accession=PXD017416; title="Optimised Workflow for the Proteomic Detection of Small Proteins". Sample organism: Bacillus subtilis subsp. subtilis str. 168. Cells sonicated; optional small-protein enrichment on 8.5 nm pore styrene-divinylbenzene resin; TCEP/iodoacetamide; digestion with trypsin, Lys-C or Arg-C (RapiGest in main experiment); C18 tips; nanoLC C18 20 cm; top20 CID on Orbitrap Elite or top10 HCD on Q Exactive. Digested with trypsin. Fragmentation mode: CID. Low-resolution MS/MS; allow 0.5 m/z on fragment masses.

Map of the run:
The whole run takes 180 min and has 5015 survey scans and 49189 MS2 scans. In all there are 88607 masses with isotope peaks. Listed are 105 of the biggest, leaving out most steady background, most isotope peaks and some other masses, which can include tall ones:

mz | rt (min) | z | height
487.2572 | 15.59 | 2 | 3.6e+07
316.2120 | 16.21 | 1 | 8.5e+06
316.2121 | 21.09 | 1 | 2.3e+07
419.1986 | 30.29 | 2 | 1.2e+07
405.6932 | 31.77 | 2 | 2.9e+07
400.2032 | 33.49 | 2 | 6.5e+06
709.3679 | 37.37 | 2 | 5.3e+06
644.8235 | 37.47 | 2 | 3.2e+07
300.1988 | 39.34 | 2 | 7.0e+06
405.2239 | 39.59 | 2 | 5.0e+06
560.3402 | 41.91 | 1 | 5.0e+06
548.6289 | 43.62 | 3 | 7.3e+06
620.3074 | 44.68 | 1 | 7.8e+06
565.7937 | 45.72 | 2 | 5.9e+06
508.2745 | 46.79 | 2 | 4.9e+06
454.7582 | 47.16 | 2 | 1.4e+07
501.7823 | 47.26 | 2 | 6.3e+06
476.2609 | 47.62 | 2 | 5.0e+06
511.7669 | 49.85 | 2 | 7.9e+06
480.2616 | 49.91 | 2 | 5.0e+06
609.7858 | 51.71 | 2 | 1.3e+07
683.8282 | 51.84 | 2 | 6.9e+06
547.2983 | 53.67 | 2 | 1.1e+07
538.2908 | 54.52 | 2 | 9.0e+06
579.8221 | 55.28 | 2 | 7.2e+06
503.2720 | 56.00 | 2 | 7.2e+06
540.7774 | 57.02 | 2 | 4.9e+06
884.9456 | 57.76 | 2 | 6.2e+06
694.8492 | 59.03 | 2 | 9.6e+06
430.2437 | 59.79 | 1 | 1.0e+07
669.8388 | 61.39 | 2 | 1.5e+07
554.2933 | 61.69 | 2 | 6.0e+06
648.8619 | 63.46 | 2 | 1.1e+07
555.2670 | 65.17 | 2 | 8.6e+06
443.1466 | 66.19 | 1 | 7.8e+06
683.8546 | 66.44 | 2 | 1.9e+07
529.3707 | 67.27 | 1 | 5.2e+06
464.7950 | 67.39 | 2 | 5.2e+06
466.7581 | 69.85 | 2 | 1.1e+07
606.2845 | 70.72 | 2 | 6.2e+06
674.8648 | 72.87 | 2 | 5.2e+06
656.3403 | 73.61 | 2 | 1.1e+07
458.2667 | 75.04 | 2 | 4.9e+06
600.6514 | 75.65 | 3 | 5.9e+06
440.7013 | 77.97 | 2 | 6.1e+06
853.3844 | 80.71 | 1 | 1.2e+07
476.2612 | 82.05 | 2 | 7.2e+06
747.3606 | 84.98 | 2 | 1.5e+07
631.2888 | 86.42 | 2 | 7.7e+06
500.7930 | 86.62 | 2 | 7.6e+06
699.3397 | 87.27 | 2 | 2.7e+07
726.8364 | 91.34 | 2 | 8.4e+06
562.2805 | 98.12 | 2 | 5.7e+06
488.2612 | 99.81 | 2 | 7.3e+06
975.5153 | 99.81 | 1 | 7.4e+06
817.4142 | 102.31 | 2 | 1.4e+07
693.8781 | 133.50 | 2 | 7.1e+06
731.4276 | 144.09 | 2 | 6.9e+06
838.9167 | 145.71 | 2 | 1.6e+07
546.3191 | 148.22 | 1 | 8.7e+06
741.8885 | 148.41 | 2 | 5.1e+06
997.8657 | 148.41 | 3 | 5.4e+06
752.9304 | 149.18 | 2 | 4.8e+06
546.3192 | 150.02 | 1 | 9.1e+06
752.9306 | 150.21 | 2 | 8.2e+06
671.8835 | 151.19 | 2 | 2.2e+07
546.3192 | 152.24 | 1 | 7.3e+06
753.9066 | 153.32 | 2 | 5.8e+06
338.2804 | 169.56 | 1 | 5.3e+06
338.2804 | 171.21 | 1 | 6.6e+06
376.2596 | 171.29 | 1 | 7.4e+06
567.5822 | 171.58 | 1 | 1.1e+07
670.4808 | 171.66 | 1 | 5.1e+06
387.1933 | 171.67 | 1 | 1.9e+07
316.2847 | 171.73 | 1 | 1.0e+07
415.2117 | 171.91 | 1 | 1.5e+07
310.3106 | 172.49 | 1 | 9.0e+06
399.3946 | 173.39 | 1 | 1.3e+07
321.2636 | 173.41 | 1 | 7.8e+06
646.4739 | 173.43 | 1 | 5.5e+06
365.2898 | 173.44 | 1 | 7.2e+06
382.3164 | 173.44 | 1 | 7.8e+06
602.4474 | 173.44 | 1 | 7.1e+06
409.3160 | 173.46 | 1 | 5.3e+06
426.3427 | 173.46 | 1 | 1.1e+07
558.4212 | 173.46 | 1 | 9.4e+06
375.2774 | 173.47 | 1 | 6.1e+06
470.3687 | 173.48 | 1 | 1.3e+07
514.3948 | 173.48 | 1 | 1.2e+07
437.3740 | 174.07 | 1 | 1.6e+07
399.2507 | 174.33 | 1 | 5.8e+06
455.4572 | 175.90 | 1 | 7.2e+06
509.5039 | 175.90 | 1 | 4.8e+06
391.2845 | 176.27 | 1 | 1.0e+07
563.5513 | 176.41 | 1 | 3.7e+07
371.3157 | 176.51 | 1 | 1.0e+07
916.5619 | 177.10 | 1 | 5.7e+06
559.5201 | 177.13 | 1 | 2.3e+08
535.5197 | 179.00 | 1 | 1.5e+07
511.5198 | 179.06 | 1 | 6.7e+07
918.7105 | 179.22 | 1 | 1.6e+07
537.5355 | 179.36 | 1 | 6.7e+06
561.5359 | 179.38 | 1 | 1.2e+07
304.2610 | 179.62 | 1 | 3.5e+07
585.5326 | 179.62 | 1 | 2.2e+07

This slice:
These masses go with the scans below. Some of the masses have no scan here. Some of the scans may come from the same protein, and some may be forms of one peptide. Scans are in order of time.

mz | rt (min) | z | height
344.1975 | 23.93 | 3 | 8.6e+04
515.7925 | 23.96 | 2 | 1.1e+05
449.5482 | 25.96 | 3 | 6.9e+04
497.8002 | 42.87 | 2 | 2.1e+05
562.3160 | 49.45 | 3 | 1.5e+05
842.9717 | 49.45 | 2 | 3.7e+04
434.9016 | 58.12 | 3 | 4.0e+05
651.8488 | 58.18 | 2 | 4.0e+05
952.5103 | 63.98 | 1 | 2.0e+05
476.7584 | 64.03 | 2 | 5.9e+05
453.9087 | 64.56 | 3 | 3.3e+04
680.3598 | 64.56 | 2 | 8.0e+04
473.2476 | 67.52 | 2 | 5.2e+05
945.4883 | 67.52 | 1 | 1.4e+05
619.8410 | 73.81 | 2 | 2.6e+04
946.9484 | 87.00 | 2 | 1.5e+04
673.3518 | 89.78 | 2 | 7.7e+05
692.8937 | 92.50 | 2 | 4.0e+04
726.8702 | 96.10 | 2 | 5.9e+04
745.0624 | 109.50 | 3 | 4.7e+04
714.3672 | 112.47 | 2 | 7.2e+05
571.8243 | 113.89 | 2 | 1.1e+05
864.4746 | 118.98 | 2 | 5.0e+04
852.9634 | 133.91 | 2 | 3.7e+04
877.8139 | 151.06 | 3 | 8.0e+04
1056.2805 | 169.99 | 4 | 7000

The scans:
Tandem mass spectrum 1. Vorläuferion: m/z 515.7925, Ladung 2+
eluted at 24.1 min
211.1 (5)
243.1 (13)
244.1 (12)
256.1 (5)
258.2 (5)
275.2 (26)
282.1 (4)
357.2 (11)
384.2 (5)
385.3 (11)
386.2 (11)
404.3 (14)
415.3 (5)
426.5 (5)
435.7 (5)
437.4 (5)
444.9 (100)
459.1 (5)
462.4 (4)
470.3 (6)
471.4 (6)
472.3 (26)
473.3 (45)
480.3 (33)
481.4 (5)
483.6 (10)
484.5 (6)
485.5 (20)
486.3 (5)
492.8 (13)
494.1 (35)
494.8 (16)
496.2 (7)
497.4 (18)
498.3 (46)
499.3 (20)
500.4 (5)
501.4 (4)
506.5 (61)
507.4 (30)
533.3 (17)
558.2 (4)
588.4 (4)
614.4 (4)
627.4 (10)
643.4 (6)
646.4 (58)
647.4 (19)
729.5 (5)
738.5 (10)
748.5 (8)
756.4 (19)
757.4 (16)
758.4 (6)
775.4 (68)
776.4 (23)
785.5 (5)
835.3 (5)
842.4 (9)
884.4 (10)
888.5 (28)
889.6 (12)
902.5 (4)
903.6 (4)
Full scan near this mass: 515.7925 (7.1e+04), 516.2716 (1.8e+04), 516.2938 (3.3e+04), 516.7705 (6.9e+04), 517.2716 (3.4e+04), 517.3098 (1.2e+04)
Ions assigned:
275.2,y_2
404.3,y_3
533.3,y_4
646.4,y_5
775.4,y_6
888.5,y_7
444.9,y_7^2
256.1,b_3
385.3,b_4
498.3,b_5
627.4,b_6
756.4,b_7
884.4,b_8
738.5,b_7-H2O
470.3,a_5
480.3,y_8^2 or b_5-H2O
506.5,prec-H2O^2
499.3,b_5 iso1
647.4,y_5 iso1
776.4,y_6 iso1
889.6,y_7 iso1
Peptide call: AAIELEEKK
Est. probability: 99%
Close rivals: -

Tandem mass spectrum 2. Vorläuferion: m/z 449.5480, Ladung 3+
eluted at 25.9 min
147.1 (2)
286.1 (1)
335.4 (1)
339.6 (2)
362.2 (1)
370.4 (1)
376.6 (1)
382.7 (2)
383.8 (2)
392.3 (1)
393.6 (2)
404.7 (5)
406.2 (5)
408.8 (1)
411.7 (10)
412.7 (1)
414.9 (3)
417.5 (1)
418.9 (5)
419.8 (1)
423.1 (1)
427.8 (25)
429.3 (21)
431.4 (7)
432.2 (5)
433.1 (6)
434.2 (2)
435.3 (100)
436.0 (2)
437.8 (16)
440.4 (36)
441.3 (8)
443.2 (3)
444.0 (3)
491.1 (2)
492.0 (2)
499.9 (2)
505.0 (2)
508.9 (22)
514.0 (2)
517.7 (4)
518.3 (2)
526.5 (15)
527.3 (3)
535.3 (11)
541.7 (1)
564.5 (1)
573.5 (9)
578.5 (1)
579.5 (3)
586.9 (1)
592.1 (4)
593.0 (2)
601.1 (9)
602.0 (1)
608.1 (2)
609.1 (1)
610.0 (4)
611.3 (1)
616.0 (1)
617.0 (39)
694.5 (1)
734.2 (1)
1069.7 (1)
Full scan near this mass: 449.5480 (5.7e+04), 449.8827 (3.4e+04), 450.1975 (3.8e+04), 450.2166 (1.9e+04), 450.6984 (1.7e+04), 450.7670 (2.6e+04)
Ions assigned:
147.1,y_1
404.7,y_7^2
440.4,y_8^2
508.9,y_9^2
339.6,y_9^3
573.5,y_10^2
617.0,y_11^2
411.7,y_11^3
535.3,b_10^2
601.1,b_11^2
433.1,y_4-NH3
526.5,b_10-H2O^2
434.2,y_4-NH3 iso1
Peptide call: [Carbamyl]-ASEHAARMTAMK
Est. probability: 85%
Close rivals: -

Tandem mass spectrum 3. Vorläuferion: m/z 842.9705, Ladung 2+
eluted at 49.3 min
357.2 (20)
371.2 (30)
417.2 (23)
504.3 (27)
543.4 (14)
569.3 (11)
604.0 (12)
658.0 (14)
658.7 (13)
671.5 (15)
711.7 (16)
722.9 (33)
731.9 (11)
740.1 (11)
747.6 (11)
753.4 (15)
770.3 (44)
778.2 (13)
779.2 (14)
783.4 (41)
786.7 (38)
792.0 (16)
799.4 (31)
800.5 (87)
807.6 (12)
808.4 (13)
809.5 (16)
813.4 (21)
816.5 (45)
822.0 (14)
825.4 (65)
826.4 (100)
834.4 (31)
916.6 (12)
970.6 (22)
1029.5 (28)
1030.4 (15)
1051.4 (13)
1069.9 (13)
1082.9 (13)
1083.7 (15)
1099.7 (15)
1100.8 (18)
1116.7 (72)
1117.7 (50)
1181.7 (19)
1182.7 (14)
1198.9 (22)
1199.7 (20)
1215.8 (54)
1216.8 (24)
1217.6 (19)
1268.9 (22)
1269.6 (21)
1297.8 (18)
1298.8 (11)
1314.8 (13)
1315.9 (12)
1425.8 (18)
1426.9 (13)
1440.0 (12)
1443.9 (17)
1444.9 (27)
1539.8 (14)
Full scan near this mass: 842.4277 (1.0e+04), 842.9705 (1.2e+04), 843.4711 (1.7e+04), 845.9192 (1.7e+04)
Ions assigned:
417.2,y_4
504.3,y_5
816.5,y_8
1029.5,y_10
1116.7,y_11
1215.8,y_12
1314.8,y_13
658.0,y_13^2
1443.9,y_14
722.9,y_14^2
786.7,y_15^2
371.2,b_3
569.3,b_5
1181.7,b_11
1268.9,b_12
1425.8,y_14-H2O
753.4,b_7-NH3
770.3,b_7 or b_15^2
1297.8,y_13-NH3 or a_13
834.4,prec-H2O^2
1030.4,y_10 iso1
1117.7,y_11 iso1
1182.7,b_11 iso1
1216.8,y_12 iso1
1315.9,y_13 iso1
1426.9,y_14-H2O iso1
Peptide call: IQEVVSNVGRVSGNVK
Est. probability: 99%
Close rivals: -

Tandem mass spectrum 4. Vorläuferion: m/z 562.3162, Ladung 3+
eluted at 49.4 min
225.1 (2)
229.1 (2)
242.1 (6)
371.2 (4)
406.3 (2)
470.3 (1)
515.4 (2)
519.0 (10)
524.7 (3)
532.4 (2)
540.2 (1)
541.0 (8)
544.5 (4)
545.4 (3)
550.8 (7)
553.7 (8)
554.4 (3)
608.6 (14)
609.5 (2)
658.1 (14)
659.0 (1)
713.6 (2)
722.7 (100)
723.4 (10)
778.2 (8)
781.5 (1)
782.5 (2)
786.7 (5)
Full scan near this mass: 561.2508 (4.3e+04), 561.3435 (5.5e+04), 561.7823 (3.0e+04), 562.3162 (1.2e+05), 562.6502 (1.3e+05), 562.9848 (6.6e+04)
The same neutral mass as scan 3, at another charge and at about the same time. Shared peaks include scan 3's b_3, y_13^2, y_14^2 and y_15^2.
Ions assigned:
608.6,y_12^2
658.1,y_13^2
722.7,y_14^2
786.7,y_15^2
524.7,y_15^3
242.1,b_2
371.2,b_3
519.0,y_15-H2O^3 or y_15-NH3^3
Peptide call: IQEVVSNVGRVSGNVK
Est. probability: 90%
Close rivals: -

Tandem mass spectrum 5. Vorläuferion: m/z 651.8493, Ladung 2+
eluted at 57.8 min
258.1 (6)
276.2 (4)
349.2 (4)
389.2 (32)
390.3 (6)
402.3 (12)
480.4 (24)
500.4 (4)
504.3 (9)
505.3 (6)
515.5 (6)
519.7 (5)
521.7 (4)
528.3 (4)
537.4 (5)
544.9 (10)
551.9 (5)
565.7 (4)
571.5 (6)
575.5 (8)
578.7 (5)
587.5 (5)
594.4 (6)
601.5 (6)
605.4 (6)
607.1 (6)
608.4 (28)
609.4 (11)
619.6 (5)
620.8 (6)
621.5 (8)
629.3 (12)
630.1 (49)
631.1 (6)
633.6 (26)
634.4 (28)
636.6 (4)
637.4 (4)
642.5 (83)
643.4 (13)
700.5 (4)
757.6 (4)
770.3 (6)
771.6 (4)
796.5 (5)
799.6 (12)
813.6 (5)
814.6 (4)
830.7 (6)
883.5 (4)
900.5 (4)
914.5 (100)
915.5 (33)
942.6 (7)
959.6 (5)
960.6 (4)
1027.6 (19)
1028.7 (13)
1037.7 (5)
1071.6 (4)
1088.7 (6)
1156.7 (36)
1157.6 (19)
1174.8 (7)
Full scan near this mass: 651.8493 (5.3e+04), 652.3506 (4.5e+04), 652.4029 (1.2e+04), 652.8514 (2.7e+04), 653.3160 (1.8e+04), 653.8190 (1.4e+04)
Ions assigned:
276.2,y_2
389.2,y_3
504.3,y_4
830.7,y_7
959.6,y_8
480.4,y_8^2
1088.7,y_9
544.9,y_9^2
629.3,b_5
799.6,b_7
914.5,b_8
1027.6,b_9
1156.7,b_10
258.1,y_2-H2O
813.6,y_7-NH3
942.6,y_8-NH3
1071.6,y_9-NH3
642.5,prec-H2O^2
390.3,y_3 iso1
915.5,b_8 iso1
1028.7,b_9 iso1
1157.6,b_10 iso1
Peptide call: TLEERVADLEK
Est. probability: 99%
Close rivals: -

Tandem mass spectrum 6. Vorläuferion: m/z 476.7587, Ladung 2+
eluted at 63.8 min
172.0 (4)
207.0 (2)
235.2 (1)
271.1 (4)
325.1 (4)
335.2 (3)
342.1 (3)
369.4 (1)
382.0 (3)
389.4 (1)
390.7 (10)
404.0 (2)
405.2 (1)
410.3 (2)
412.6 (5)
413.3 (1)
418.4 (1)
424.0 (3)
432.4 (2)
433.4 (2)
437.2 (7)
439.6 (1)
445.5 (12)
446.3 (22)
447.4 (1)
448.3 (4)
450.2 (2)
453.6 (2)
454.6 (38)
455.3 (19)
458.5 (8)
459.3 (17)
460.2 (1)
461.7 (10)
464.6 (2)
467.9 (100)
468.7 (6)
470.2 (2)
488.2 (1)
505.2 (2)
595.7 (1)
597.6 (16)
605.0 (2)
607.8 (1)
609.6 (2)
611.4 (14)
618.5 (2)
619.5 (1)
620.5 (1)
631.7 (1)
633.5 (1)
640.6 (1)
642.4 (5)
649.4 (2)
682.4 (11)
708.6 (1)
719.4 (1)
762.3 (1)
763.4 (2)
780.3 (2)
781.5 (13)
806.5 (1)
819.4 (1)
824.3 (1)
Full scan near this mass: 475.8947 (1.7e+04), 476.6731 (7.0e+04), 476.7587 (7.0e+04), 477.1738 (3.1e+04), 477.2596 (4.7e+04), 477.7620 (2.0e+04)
Ions assigned:
335.2,y_3
448.3,y_4
611.4,y_5
682.4,y_6
781.5,y_7
172.0,b_1
271.1,b_2
342.1,b_3
618.5,b_5
325.1,b_3-NH3
467.9,prec-H2O^2
619.5,b_5 iso1
Peptide call: [Carbamyl]-QVAYLTSK
Est. probability: 90%
Close rivals: -

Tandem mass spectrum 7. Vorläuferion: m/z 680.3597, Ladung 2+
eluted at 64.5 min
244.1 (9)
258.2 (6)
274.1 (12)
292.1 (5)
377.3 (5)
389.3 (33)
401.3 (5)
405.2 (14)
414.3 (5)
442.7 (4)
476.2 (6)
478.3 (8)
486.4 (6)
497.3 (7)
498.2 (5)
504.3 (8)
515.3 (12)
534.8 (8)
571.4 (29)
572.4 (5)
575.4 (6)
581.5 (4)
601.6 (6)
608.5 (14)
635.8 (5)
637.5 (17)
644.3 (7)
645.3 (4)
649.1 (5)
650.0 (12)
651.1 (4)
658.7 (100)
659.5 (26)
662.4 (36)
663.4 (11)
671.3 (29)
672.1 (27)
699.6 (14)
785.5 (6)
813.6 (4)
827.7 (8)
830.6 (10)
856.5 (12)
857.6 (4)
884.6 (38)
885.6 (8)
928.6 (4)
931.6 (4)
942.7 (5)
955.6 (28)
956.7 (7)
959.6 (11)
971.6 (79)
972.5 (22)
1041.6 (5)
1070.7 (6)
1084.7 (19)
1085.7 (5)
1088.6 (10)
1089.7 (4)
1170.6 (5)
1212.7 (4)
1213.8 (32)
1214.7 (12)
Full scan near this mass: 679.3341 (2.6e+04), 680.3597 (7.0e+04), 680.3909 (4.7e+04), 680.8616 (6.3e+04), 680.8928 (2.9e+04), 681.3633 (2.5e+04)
Relative to scan 5, this peptide measures about 57.02 Da heavier. Recurring here: that scan's y_3, y_4, y_7, y_8 and y_9. Moved by the same mass: scan 5's b_7 to 856.5, b_8 to 971.6, b_9 to 1084.7, b_10 to 1213.8.
Ions assigned:
389.3,y_3
504.3,y_4
575.4,y_5
830.6,y_7
959.6,y_8
1088.6,y_9
601.6,y_10^2
401.3,b_3
785.5,b_6
856.5,b_7
971.6,b_8
1084.7,b_9
1213.8,b_10
258.2,y_2-H2O
813.6,y_7-NH3
1070.7,y_9-H2O
244.1,a_2
671.3,prec-H2O^2
857.6,b_7 iso1
972.5,b_8 iso1
1085.7,b_9 iso1
1089.7,y_9 iso1
1214.7,b_10 iso1
Peptide call: [Carbamidomethyl]-TLEERVADLEK
Est. probability: 85%
Close rivals: -

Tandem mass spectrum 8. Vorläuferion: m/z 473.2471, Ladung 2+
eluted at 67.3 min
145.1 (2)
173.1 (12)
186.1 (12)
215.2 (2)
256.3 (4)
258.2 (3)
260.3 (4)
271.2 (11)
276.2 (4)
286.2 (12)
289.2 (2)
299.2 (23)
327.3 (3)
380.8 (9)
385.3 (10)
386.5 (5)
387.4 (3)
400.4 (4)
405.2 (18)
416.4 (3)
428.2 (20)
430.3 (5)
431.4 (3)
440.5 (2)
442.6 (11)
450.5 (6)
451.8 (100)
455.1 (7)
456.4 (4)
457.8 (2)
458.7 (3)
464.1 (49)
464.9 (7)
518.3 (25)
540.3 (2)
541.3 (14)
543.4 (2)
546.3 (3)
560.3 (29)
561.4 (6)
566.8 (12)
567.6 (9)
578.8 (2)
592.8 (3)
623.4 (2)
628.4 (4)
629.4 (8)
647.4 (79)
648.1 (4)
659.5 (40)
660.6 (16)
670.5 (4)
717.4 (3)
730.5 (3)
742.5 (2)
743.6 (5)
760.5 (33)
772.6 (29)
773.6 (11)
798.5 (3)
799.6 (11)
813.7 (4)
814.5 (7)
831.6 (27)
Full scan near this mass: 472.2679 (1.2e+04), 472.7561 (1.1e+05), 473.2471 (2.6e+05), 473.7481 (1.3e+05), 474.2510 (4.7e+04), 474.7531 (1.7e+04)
Ions assigned:
276.2,y_2
405.2,y_3
518.3,y_4
647.4,y_5
760.5,y_6
380.8,y_6^2
831.6,y_7
186.1,b_2
299.2,b_3
428.2,b_4
541.3,b_5
799.6,b_7
258.2,y_2-H2O
629.4,y_5-H2O
742.5,y_6-H2O
814.5,y_7-NH3
271.2,a_3
464.1,prec-H2O^2
Peptide call: [Carbamyl]-AAIELEEK
Est. probability: 90%
Close rivals: -

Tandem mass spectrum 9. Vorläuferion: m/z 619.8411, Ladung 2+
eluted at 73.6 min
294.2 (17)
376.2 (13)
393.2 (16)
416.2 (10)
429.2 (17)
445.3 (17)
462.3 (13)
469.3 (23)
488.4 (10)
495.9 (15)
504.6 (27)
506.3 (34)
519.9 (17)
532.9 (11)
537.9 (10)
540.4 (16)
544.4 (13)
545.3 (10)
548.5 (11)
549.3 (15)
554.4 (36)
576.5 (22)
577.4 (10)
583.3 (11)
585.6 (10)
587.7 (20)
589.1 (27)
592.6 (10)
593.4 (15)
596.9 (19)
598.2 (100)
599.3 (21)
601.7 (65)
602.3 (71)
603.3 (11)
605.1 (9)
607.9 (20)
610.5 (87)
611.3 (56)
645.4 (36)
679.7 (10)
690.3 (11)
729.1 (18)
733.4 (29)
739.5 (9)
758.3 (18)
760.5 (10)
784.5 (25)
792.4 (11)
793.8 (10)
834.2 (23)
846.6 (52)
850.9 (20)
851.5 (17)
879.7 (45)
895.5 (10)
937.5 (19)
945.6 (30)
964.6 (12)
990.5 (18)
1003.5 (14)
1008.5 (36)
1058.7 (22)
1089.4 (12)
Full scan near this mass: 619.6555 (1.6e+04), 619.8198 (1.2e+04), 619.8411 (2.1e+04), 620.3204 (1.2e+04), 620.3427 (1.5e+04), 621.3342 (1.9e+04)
Ions assigned:
462.3,y_4
549.3,y_5
733.4,y_7
846.6,y_8
945.6,y_9
1058.7,y_10
294.2,b_2
393.2,b_3
506.3,b_4
445.3,y_4-NH3
488.4,b_4-H2O
610.5,prec-H2O^2
Peptide call: [Carbamyl]-HIVLLASGEEK
Est. probability: 85%
Close rivals: -

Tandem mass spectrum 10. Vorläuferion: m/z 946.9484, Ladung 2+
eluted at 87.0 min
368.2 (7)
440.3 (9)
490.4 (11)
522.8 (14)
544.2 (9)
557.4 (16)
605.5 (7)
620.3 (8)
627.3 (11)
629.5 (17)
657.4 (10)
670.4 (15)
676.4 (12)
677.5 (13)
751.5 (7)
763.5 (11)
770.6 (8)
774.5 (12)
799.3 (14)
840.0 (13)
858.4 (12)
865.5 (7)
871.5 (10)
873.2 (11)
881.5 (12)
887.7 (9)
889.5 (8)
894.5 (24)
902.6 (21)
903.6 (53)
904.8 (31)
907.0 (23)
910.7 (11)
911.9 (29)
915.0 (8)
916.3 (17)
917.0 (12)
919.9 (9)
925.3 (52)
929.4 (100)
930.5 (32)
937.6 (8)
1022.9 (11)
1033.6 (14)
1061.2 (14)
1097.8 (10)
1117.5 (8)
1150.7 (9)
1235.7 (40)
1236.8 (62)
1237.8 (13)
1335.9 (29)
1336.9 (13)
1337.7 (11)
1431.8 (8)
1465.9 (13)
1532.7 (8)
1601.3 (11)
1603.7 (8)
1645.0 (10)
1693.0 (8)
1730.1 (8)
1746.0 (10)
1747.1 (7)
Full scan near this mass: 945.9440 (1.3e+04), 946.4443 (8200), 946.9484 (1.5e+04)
Ions assigned: no assignments
Peptide call: no peptide assigned

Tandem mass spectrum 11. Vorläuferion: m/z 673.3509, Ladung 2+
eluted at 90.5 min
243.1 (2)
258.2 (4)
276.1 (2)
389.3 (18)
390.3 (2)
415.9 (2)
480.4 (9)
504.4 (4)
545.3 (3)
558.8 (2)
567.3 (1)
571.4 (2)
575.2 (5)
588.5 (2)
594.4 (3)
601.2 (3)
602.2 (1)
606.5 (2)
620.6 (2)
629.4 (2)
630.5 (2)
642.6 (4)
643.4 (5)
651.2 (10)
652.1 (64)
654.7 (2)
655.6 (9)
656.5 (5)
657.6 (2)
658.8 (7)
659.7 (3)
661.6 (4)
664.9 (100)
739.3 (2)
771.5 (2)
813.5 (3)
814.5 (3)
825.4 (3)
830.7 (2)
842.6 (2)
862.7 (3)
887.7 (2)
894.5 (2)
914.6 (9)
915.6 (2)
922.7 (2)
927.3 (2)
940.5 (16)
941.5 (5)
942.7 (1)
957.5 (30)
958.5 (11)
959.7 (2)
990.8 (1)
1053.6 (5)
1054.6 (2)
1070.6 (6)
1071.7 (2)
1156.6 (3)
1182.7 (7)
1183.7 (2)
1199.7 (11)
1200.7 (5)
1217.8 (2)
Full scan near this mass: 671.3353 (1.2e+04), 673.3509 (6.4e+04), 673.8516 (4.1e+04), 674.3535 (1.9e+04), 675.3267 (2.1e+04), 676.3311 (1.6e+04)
Relative to scan 7, this peptide measures about 14.02 Da lighter. The peaks in common include that scan's y_3 and y_4. Shifted by that mass: scan 7's b_6 to 771.5, b_7 to 842.6, b_8 to 957.5, b_10 to 1199.7.
Ions assigned:
276.1,y_2
389.3,y_3
504.4,y_4
415.9,y_7^2
480.4,y_8^2
771.5,b_6
842.6,b_7
957.5,b_8
1199.7,b_10
813.5,y_7-NH3
825.4,b_7-NH3
940.5,b_8-NH3
1053.6,b_9-NH3
1182.7,b_10-NH3
814.5,a_7
390.3,y_3 iso1
958.5,b_8 iso1
1054.6,b_9-NH3 iso1
1200.7,b_10 iso1
Peptide call: [Carbamyl]-TLEERVADLEK
Est. probability: 90%
Close rivals: -

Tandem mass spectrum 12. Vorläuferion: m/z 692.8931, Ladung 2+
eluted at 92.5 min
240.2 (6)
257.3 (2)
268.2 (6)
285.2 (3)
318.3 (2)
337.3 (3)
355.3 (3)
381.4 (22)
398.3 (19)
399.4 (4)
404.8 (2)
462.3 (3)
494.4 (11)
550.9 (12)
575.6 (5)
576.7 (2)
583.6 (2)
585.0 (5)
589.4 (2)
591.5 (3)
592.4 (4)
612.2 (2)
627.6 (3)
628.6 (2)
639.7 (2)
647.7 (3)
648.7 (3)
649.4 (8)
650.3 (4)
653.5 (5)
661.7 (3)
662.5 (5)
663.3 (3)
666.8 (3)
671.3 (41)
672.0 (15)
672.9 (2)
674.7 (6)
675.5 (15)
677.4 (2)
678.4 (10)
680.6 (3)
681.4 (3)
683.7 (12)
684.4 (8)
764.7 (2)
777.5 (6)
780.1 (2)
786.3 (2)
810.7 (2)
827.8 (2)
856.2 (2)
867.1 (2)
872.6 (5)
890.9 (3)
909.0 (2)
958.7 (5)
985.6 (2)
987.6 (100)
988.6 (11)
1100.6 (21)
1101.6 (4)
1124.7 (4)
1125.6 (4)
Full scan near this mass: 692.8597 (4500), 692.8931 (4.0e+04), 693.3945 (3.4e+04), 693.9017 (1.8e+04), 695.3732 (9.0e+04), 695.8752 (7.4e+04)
Ions assigned:
318.3,y_4
462.3,y_6
777.5,y_9
987.6,y_11
494.4,y_11^2
1100.6,y_12
550.9,y_12^2
285.2,b_2
398.3,b_3
1124.7,b_11
872.6,y_10-H2O
268.2,b_2-NH3
381.4,b_3-NH3
591.5,b_5-NH3
678.4,b_6-NH3
257.3,a_2
683.7,prec-H2O^2
399.4,b_3 iso1
988.6,y_11 iso1
1101.6,y_12 iso1
Peptide call: [Carbamyl]-KLLPLSDLGSGGGK
Est. probability: 75%
Close rivals: K[Carbamyl]LLPLSDLGSGGGK - 10%

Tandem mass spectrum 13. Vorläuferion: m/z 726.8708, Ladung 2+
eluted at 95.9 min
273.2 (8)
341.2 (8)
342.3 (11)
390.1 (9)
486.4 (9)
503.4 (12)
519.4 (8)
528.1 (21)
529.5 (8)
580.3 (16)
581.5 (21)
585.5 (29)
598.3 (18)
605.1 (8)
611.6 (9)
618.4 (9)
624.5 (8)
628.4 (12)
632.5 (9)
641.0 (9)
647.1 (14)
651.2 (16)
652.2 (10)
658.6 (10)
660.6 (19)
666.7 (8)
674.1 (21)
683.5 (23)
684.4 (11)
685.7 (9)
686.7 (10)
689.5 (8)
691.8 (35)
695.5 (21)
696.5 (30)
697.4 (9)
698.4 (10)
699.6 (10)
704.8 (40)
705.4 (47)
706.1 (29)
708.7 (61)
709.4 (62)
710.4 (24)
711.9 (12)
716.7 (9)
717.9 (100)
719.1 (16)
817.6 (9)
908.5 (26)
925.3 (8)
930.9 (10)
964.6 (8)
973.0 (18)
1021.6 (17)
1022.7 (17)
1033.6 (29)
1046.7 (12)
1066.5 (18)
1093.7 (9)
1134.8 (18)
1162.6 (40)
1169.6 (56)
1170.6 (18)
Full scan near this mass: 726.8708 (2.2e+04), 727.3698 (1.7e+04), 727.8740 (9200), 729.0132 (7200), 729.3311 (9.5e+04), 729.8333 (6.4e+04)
Ions assigned:
519.4,y_5
342.3,b_3
618.4,b_5
1033.6,b_9
1162.6,b_10
273.2,y_3-H2O
717.9,prec-H2O^2
Peptide call: [Carbamyl]-QVAYLTSKVEGTN
Est. probability: 90%
Close rivals: -

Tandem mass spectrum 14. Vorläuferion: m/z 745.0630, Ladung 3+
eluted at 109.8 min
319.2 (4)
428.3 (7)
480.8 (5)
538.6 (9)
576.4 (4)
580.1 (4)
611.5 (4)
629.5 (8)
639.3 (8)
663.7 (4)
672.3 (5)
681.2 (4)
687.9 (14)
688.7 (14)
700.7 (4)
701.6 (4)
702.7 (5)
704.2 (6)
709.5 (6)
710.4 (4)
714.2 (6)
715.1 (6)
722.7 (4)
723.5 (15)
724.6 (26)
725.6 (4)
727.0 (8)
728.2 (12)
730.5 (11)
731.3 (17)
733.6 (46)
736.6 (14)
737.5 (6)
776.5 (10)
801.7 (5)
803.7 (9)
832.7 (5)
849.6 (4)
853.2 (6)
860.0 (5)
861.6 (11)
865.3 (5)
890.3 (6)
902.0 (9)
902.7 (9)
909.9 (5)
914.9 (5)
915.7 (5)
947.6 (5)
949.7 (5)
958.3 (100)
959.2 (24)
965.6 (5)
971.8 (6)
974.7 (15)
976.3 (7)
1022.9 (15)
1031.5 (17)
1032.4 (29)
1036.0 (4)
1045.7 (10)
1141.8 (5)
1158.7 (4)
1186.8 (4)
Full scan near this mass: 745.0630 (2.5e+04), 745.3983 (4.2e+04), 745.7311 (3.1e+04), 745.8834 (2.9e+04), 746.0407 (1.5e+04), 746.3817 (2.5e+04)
Ions assigned: no assignments
Peptide call: unknown

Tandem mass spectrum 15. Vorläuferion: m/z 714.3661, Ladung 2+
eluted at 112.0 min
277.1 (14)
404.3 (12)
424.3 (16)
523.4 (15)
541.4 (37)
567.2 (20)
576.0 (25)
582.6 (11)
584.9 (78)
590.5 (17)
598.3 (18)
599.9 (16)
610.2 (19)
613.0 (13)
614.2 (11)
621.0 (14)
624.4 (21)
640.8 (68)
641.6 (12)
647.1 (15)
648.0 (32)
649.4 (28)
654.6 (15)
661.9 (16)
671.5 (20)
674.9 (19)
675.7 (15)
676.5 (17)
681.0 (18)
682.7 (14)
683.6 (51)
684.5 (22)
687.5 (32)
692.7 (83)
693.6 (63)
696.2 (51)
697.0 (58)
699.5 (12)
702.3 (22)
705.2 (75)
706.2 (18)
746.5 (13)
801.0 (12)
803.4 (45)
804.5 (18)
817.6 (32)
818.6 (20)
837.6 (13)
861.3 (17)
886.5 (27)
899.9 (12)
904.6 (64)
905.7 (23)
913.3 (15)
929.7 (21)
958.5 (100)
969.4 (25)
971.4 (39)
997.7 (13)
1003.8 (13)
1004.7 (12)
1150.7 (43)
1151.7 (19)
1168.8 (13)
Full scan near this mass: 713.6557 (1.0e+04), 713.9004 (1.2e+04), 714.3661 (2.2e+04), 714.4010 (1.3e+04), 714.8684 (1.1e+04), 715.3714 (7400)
Ions assigned: no assignments
Peptide call: unidentified

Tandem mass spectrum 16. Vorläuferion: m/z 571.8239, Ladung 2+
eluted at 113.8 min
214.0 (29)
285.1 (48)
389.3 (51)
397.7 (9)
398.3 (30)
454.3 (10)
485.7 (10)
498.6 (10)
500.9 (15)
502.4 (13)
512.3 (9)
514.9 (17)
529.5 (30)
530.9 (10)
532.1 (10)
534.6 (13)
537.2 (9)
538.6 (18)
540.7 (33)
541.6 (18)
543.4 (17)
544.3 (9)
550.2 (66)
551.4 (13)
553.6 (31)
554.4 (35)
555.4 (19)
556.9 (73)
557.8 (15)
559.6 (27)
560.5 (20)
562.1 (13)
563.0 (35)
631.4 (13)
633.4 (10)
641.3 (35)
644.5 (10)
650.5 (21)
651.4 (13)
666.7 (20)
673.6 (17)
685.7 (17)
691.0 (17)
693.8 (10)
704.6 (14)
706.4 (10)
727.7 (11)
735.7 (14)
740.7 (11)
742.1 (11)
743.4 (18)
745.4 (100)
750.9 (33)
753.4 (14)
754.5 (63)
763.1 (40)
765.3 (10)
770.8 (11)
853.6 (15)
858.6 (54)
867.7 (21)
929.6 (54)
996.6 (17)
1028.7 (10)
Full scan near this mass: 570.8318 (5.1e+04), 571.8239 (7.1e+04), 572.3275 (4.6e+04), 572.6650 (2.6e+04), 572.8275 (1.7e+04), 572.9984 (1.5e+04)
Ions assigned:
389.3,y_3
502.4,y_4
631.4,y_5
745.4,y_6
858.6,y_7
929.6,y_8
1028.7,y_9
514.9,y_9^2
214.0,b_2
285.1,b_3
398.3,b_4
512.3,b_5
641.3,b_6
754.5,b_7
867.7,b_8
996.6,b_9
563.0,prec-H2O^2
Peptide call: [Carbamyl]-AVAINELIEK
Est. probability: 90%
Close rivals: -

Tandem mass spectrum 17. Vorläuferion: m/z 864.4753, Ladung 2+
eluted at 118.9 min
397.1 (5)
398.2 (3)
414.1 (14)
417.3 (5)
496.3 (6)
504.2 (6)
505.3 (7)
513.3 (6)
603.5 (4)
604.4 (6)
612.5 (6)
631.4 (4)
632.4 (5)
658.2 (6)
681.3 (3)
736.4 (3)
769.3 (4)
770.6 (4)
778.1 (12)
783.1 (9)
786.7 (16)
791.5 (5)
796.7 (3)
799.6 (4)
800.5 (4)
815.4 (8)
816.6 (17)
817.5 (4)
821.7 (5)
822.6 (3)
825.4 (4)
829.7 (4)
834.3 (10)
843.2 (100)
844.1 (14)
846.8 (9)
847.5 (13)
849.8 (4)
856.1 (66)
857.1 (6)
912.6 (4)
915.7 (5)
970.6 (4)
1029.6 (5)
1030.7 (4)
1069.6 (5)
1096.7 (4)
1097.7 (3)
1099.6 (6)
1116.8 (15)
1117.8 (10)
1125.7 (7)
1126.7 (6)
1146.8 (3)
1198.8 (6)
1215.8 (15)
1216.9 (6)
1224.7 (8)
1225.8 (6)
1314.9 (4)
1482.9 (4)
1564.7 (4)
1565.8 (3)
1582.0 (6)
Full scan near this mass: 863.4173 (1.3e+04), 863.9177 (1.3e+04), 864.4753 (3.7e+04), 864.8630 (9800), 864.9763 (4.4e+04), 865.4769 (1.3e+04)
Relative to scan 3, this peptide measures about 43.01 Da heavier. Recurring here: scan 3's y_4, y_8, y_10, y_11, y_12, y_13 and y_15^2. Moved by the same mass: scan 3's b_3 to 414.1, b_5 to 612.5, b_11 to 1224.7.
Ions assigned:
417.3,y_4
603.5,y_6
816.6,y_8
915.7,y_9
1029.6,y_10
1116.8,y_11
1215.8,y_12
1314.9,y_13
786.7,y_15^2
414.1,b_3
513.3,b_4
612.5,b_5
912.6,b_8
1125.7,b_10
1224.7,b_11
1482.9,b_14
1582.0,b_15
799.6,y_8-NH3
1099.6,y_11-NH3
1198.8,y_12-NH3
496.3,b_4-NH3
817.5,y_8 iso1
1030.7,y_10 iso1
1117.8,y_11 iso1
1126.7,b_10 iso1
1216.9,y_12 iso1
1225.8,b_11 iso1
Peptide call: [Carbamyl]-IQEVVSNVGRVSGNVK
Est. probability: 90%
Close rivals: -

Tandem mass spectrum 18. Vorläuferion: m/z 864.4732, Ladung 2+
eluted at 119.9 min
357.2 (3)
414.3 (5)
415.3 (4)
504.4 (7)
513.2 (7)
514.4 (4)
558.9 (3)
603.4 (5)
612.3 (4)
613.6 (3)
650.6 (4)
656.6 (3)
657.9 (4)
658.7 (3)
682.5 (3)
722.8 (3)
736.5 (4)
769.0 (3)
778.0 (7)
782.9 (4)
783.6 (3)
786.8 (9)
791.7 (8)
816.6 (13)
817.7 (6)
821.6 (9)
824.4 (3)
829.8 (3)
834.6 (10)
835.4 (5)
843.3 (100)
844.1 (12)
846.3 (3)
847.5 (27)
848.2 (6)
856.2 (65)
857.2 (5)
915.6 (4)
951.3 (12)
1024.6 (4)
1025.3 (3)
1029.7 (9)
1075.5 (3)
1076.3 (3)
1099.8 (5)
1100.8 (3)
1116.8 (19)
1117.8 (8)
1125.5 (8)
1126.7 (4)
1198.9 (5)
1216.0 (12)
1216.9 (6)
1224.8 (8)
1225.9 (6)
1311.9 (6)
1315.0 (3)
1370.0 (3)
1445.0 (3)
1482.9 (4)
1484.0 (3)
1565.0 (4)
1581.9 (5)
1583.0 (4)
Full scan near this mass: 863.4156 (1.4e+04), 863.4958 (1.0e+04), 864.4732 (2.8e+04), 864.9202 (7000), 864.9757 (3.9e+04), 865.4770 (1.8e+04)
The same precursor as scan 17. Shared peaks include scan 17's y_6, y_8, y_9, y_10, y_11, y_12, y_13 and y_15^2.
Ions assigned:
504.4,y_5
603.4,y_6
816.6,y_8
915.6,y_9
1029.7,y_10
1116.8,y_11
1216.0,y_12
1315.0,y_13
786.8,y_15^2
414.3,b_3
612.3,b_5
1224.8,b_11
1311.9,b_12
1482.9,b_14
1581.9,b_15
791.7,b_15^2
1099.8,y_11-NH3
682.5,b_6-NH3
1565.0,b_15-NH3
817.7,y_8 iso1
1100.8,y_11-NH3 iso1
1117.8,y_11 iso1
1216.9,y_12 iso1
1225.9,b_11 iso1
1484.0,b_14 iso1
1583.0,b_15 iso1
Peptide call: [Carbamyl]-IQEVVSNVGRVSGNVK
Est. probability: 90%
Close rivals: -

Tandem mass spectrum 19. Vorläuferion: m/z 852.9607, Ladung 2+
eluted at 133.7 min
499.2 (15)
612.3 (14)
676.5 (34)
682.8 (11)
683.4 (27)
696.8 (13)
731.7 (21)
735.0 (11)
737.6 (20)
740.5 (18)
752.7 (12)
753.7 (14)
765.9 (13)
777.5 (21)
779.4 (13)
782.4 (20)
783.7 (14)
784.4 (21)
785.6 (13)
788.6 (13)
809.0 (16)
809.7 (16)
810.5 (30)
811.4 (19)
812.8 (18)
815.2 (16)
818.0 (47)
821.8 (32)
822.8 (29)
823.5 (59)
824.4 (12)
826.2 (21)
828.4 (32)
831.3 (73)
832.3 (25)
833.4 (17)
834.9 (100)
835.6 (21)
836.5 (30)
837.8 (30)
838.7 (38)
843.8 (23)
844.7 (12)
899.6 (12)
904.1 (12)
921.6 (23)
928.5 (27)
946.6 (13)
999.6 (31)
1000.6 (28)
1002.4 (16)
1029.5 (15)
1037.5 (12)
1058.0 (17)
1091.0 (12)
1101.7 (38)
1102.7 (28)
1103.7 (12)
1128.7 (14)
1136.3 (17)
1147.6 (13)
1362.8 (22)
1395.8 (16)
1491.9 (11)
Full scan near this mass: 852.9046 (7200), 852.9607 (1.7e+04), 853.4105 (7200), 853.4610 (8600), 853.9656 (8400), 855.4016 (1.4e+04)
Ions assigned:
676.5,y_6
777.5,y_7
921.6,y_9
499.2,b_5
612.3,b_6
683.4,b_7
784.4,b_8
928.5,b_10
1029.5,b_11
1395.8,b_15
823.5,b_9-H2O
785.6,b_8 iso1
824.4,b_9-H2O iso1
Peptide call: [Carbamyl]-DAVLGLATGSTPVGLYK
Est. probability: 40%
Close rivals: -

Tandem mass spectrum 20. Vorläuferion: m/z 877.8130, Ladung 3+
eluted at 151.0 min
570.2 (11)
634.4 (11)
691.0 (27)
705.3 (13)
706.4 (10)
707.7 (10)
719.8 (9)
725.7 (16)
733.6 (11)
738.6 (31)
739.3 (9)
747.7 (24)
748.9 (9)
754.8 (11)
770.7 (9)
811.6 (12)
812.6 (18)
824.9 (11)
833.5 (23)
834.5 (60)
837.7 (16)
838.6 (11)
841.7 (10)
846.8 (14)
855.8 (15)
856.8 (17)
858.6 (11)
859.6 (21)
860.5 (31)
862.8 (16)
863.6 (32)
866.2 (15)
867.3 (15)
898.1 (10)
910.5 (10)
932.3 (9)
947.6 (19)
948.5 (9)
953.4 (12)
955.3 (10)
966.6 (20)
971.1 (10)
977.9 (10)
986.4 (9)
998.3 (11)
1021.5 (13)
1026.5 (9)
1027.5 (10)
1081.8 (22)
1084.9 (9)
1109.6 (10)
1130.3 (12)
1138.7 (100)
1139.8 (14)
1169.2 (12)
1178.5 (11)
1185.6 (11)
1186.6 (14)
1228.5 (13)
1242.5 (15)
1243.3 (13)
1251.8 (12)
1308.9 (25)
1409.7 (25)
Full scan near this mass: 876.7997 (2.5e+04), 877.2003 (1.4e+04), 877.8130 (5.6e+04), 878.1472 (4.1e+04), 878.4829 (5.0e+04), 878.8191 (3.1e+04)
Ions assigned:
738.6,y_6
837.7,y_7
966.6,y_8
1081.8,y_9
1138.7,y_10
1251.8,y_11
1308.9,y_12
1109.6,b_9
691.0,b_12^2
747.7,b_13^2
833.5,b_15^2
898.1,b_16^2
998.3,b_18^2
1139.8,y_10 iso1
Peptide call: [Carbamyl]-KREIPIISELTGLGDEVTFTEIK
Est. probability: 70%
Close rivals: K[Carbamyl]REIPIISELTGLGDEVTFTEIK - 10%

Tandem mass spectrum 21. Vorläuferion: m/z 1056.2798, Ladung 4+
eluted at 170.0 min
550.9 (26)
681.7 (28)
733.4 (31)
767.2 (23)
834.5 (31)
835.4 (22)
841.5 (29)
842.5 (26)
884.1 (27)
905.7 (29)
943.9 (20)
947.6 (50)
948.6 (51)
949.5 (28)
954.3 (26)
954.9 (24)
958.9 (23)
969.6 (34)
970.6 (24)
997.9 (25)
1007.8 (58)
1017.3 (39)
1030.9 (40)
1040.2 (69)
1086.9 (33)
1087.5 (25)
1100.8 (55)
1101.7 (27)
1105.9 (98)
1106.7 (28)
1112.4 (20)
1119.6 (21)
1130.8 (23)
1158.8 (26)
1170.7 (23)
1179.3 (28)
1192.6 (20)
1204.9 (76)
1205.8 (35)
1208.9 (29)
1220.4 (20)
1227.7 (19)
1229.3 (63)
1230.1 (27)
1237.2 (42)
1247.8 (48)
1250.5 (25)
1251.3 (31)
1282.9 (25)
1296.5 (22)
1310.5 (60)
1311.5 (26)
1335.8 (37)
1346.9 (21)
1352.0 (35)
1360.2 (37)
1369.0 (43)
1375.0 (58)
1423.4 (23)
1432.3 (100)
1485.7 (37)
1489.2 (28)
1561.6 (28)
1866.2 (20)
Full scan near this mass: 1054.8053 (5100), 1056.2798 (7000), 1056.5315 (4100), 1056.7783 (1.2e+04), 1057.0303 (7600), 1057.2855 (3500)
Ions assigned:
733.4,y_6
834.5,y_7
947.6,y_8
1105.9,y_10
1204.9,y_11
1352.0,y_12
1179.3,y_20^2
1310.5,y_22^2
841.5,b_7
969.6,b_8
1100.8,b_9
550.9,b_9^2
1247.8,b_10
767.2,b_13^2
1866.2,b_16
1229.3,b_21^2
1040.2,b_26^3
1282.9,b_33^3
1220.4,b_21-H2O^2
970.6,b_8 iso1
1101.7,b_9 iso1
1106.7,y_10 iso1
1205.8,y_11 iso1
Peptide call: [Carbamyl]-DLARQTIQMFIDGAFDELHLVYNHFVSAITQEVTEK
Est. probability: 45%
Close rivals: -

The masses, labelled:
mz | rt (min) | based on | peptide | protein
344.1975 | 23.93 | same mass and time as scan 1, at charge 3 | AAIELEEKK | yorD
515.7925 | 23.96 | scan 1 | AAIELEEKK | yorD
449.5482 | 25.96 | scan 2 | [Carbamyl]-ASEHAARMTAMK | atpG
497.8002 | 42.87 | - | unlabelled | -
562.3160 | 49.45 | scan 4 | IQEVVSNVGRVSGNVK | atpG
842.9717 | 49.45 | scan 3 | IQEVVSNVGRVSGNVK | atpG
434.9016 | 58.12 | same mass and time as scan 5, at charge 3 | TLEERVADLEK | yorD
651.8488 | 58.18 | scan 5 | TLEERVADLEK | yorD
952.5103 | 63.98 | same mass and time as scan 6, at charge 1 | [Carbamyl]-QVAYLTSK | yorD
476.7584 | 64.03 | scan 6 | [Carbamyl]-QVAYLTSK | yorD
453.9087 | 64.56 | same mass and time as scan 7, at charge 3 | [Carbamidomethyl]-TLEERVADLEK | yorD
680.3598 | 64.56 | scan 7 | [Carbamidomethyl]-TLEERVADLEK | yorD
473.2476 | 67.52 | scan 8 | [Carbamyl]-AAIELEEK | yorD
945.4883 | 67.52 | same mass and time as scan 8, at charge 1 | [Carbamyl]-AAIELEEK | yorD
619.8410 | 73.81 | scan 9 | [Carbamyl]-HIVLLASGEEK | gamA
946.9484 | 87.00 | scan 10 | unlabelled | -
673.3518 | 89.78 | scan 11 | [Carbamyl]-TLEERVADLEK | yorD
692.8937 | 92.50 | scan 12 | [Carbamyl]-KLLPLSDLGSGGGK (site uncertain) | atpG
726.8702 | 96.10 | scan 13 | [Carbamyl]-QVAYLTSKVEGTN | yorD
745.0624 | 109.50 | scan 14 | unlabelled | -
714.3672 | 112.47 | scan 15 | unlabelled | -
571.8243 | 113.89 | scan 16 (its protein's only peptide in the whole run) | [Carbamyl]-AVAINELIEK | lipM (rests on one peptide)
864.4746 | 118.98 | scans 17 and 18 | [Carbamyl]-IQEVVSNVGRVSGNVK | atpG
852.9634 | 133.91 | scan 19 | [Carbamyl]-DAVLGLATGSTPVGLYK (only a guess) | gamA, if the peptide is right
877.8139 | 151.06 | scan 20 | [Carbamyl]-KREIPIISELTGLGDEVTFTEIK (uncertain) | atpG, if the peptide is right
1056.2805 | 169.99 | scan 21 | [Carbamyl]-DLARQTIQMFIDGAFDELHLVYNHFVSAITQEVTEK (only a guess) | atpG, if the peptide is right

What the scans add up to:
- Scans 1, 5, 6, 7, 8, 11 and 13: 5 peptides of SPbeta prophage-derived stress response protein SCP1 (yorD, P68575). These scans cover residues 66-74 and 81-104 of its 104 residues.
- Scans 2, 3, 4, 12, 17 and 18: 3 peptides of ATP synthase gamma chain (atpG, P37810). These scans cover residues 49-64, 187-200 and 236-247 of its 287 residues. Scans 20 and 21 may belong here too.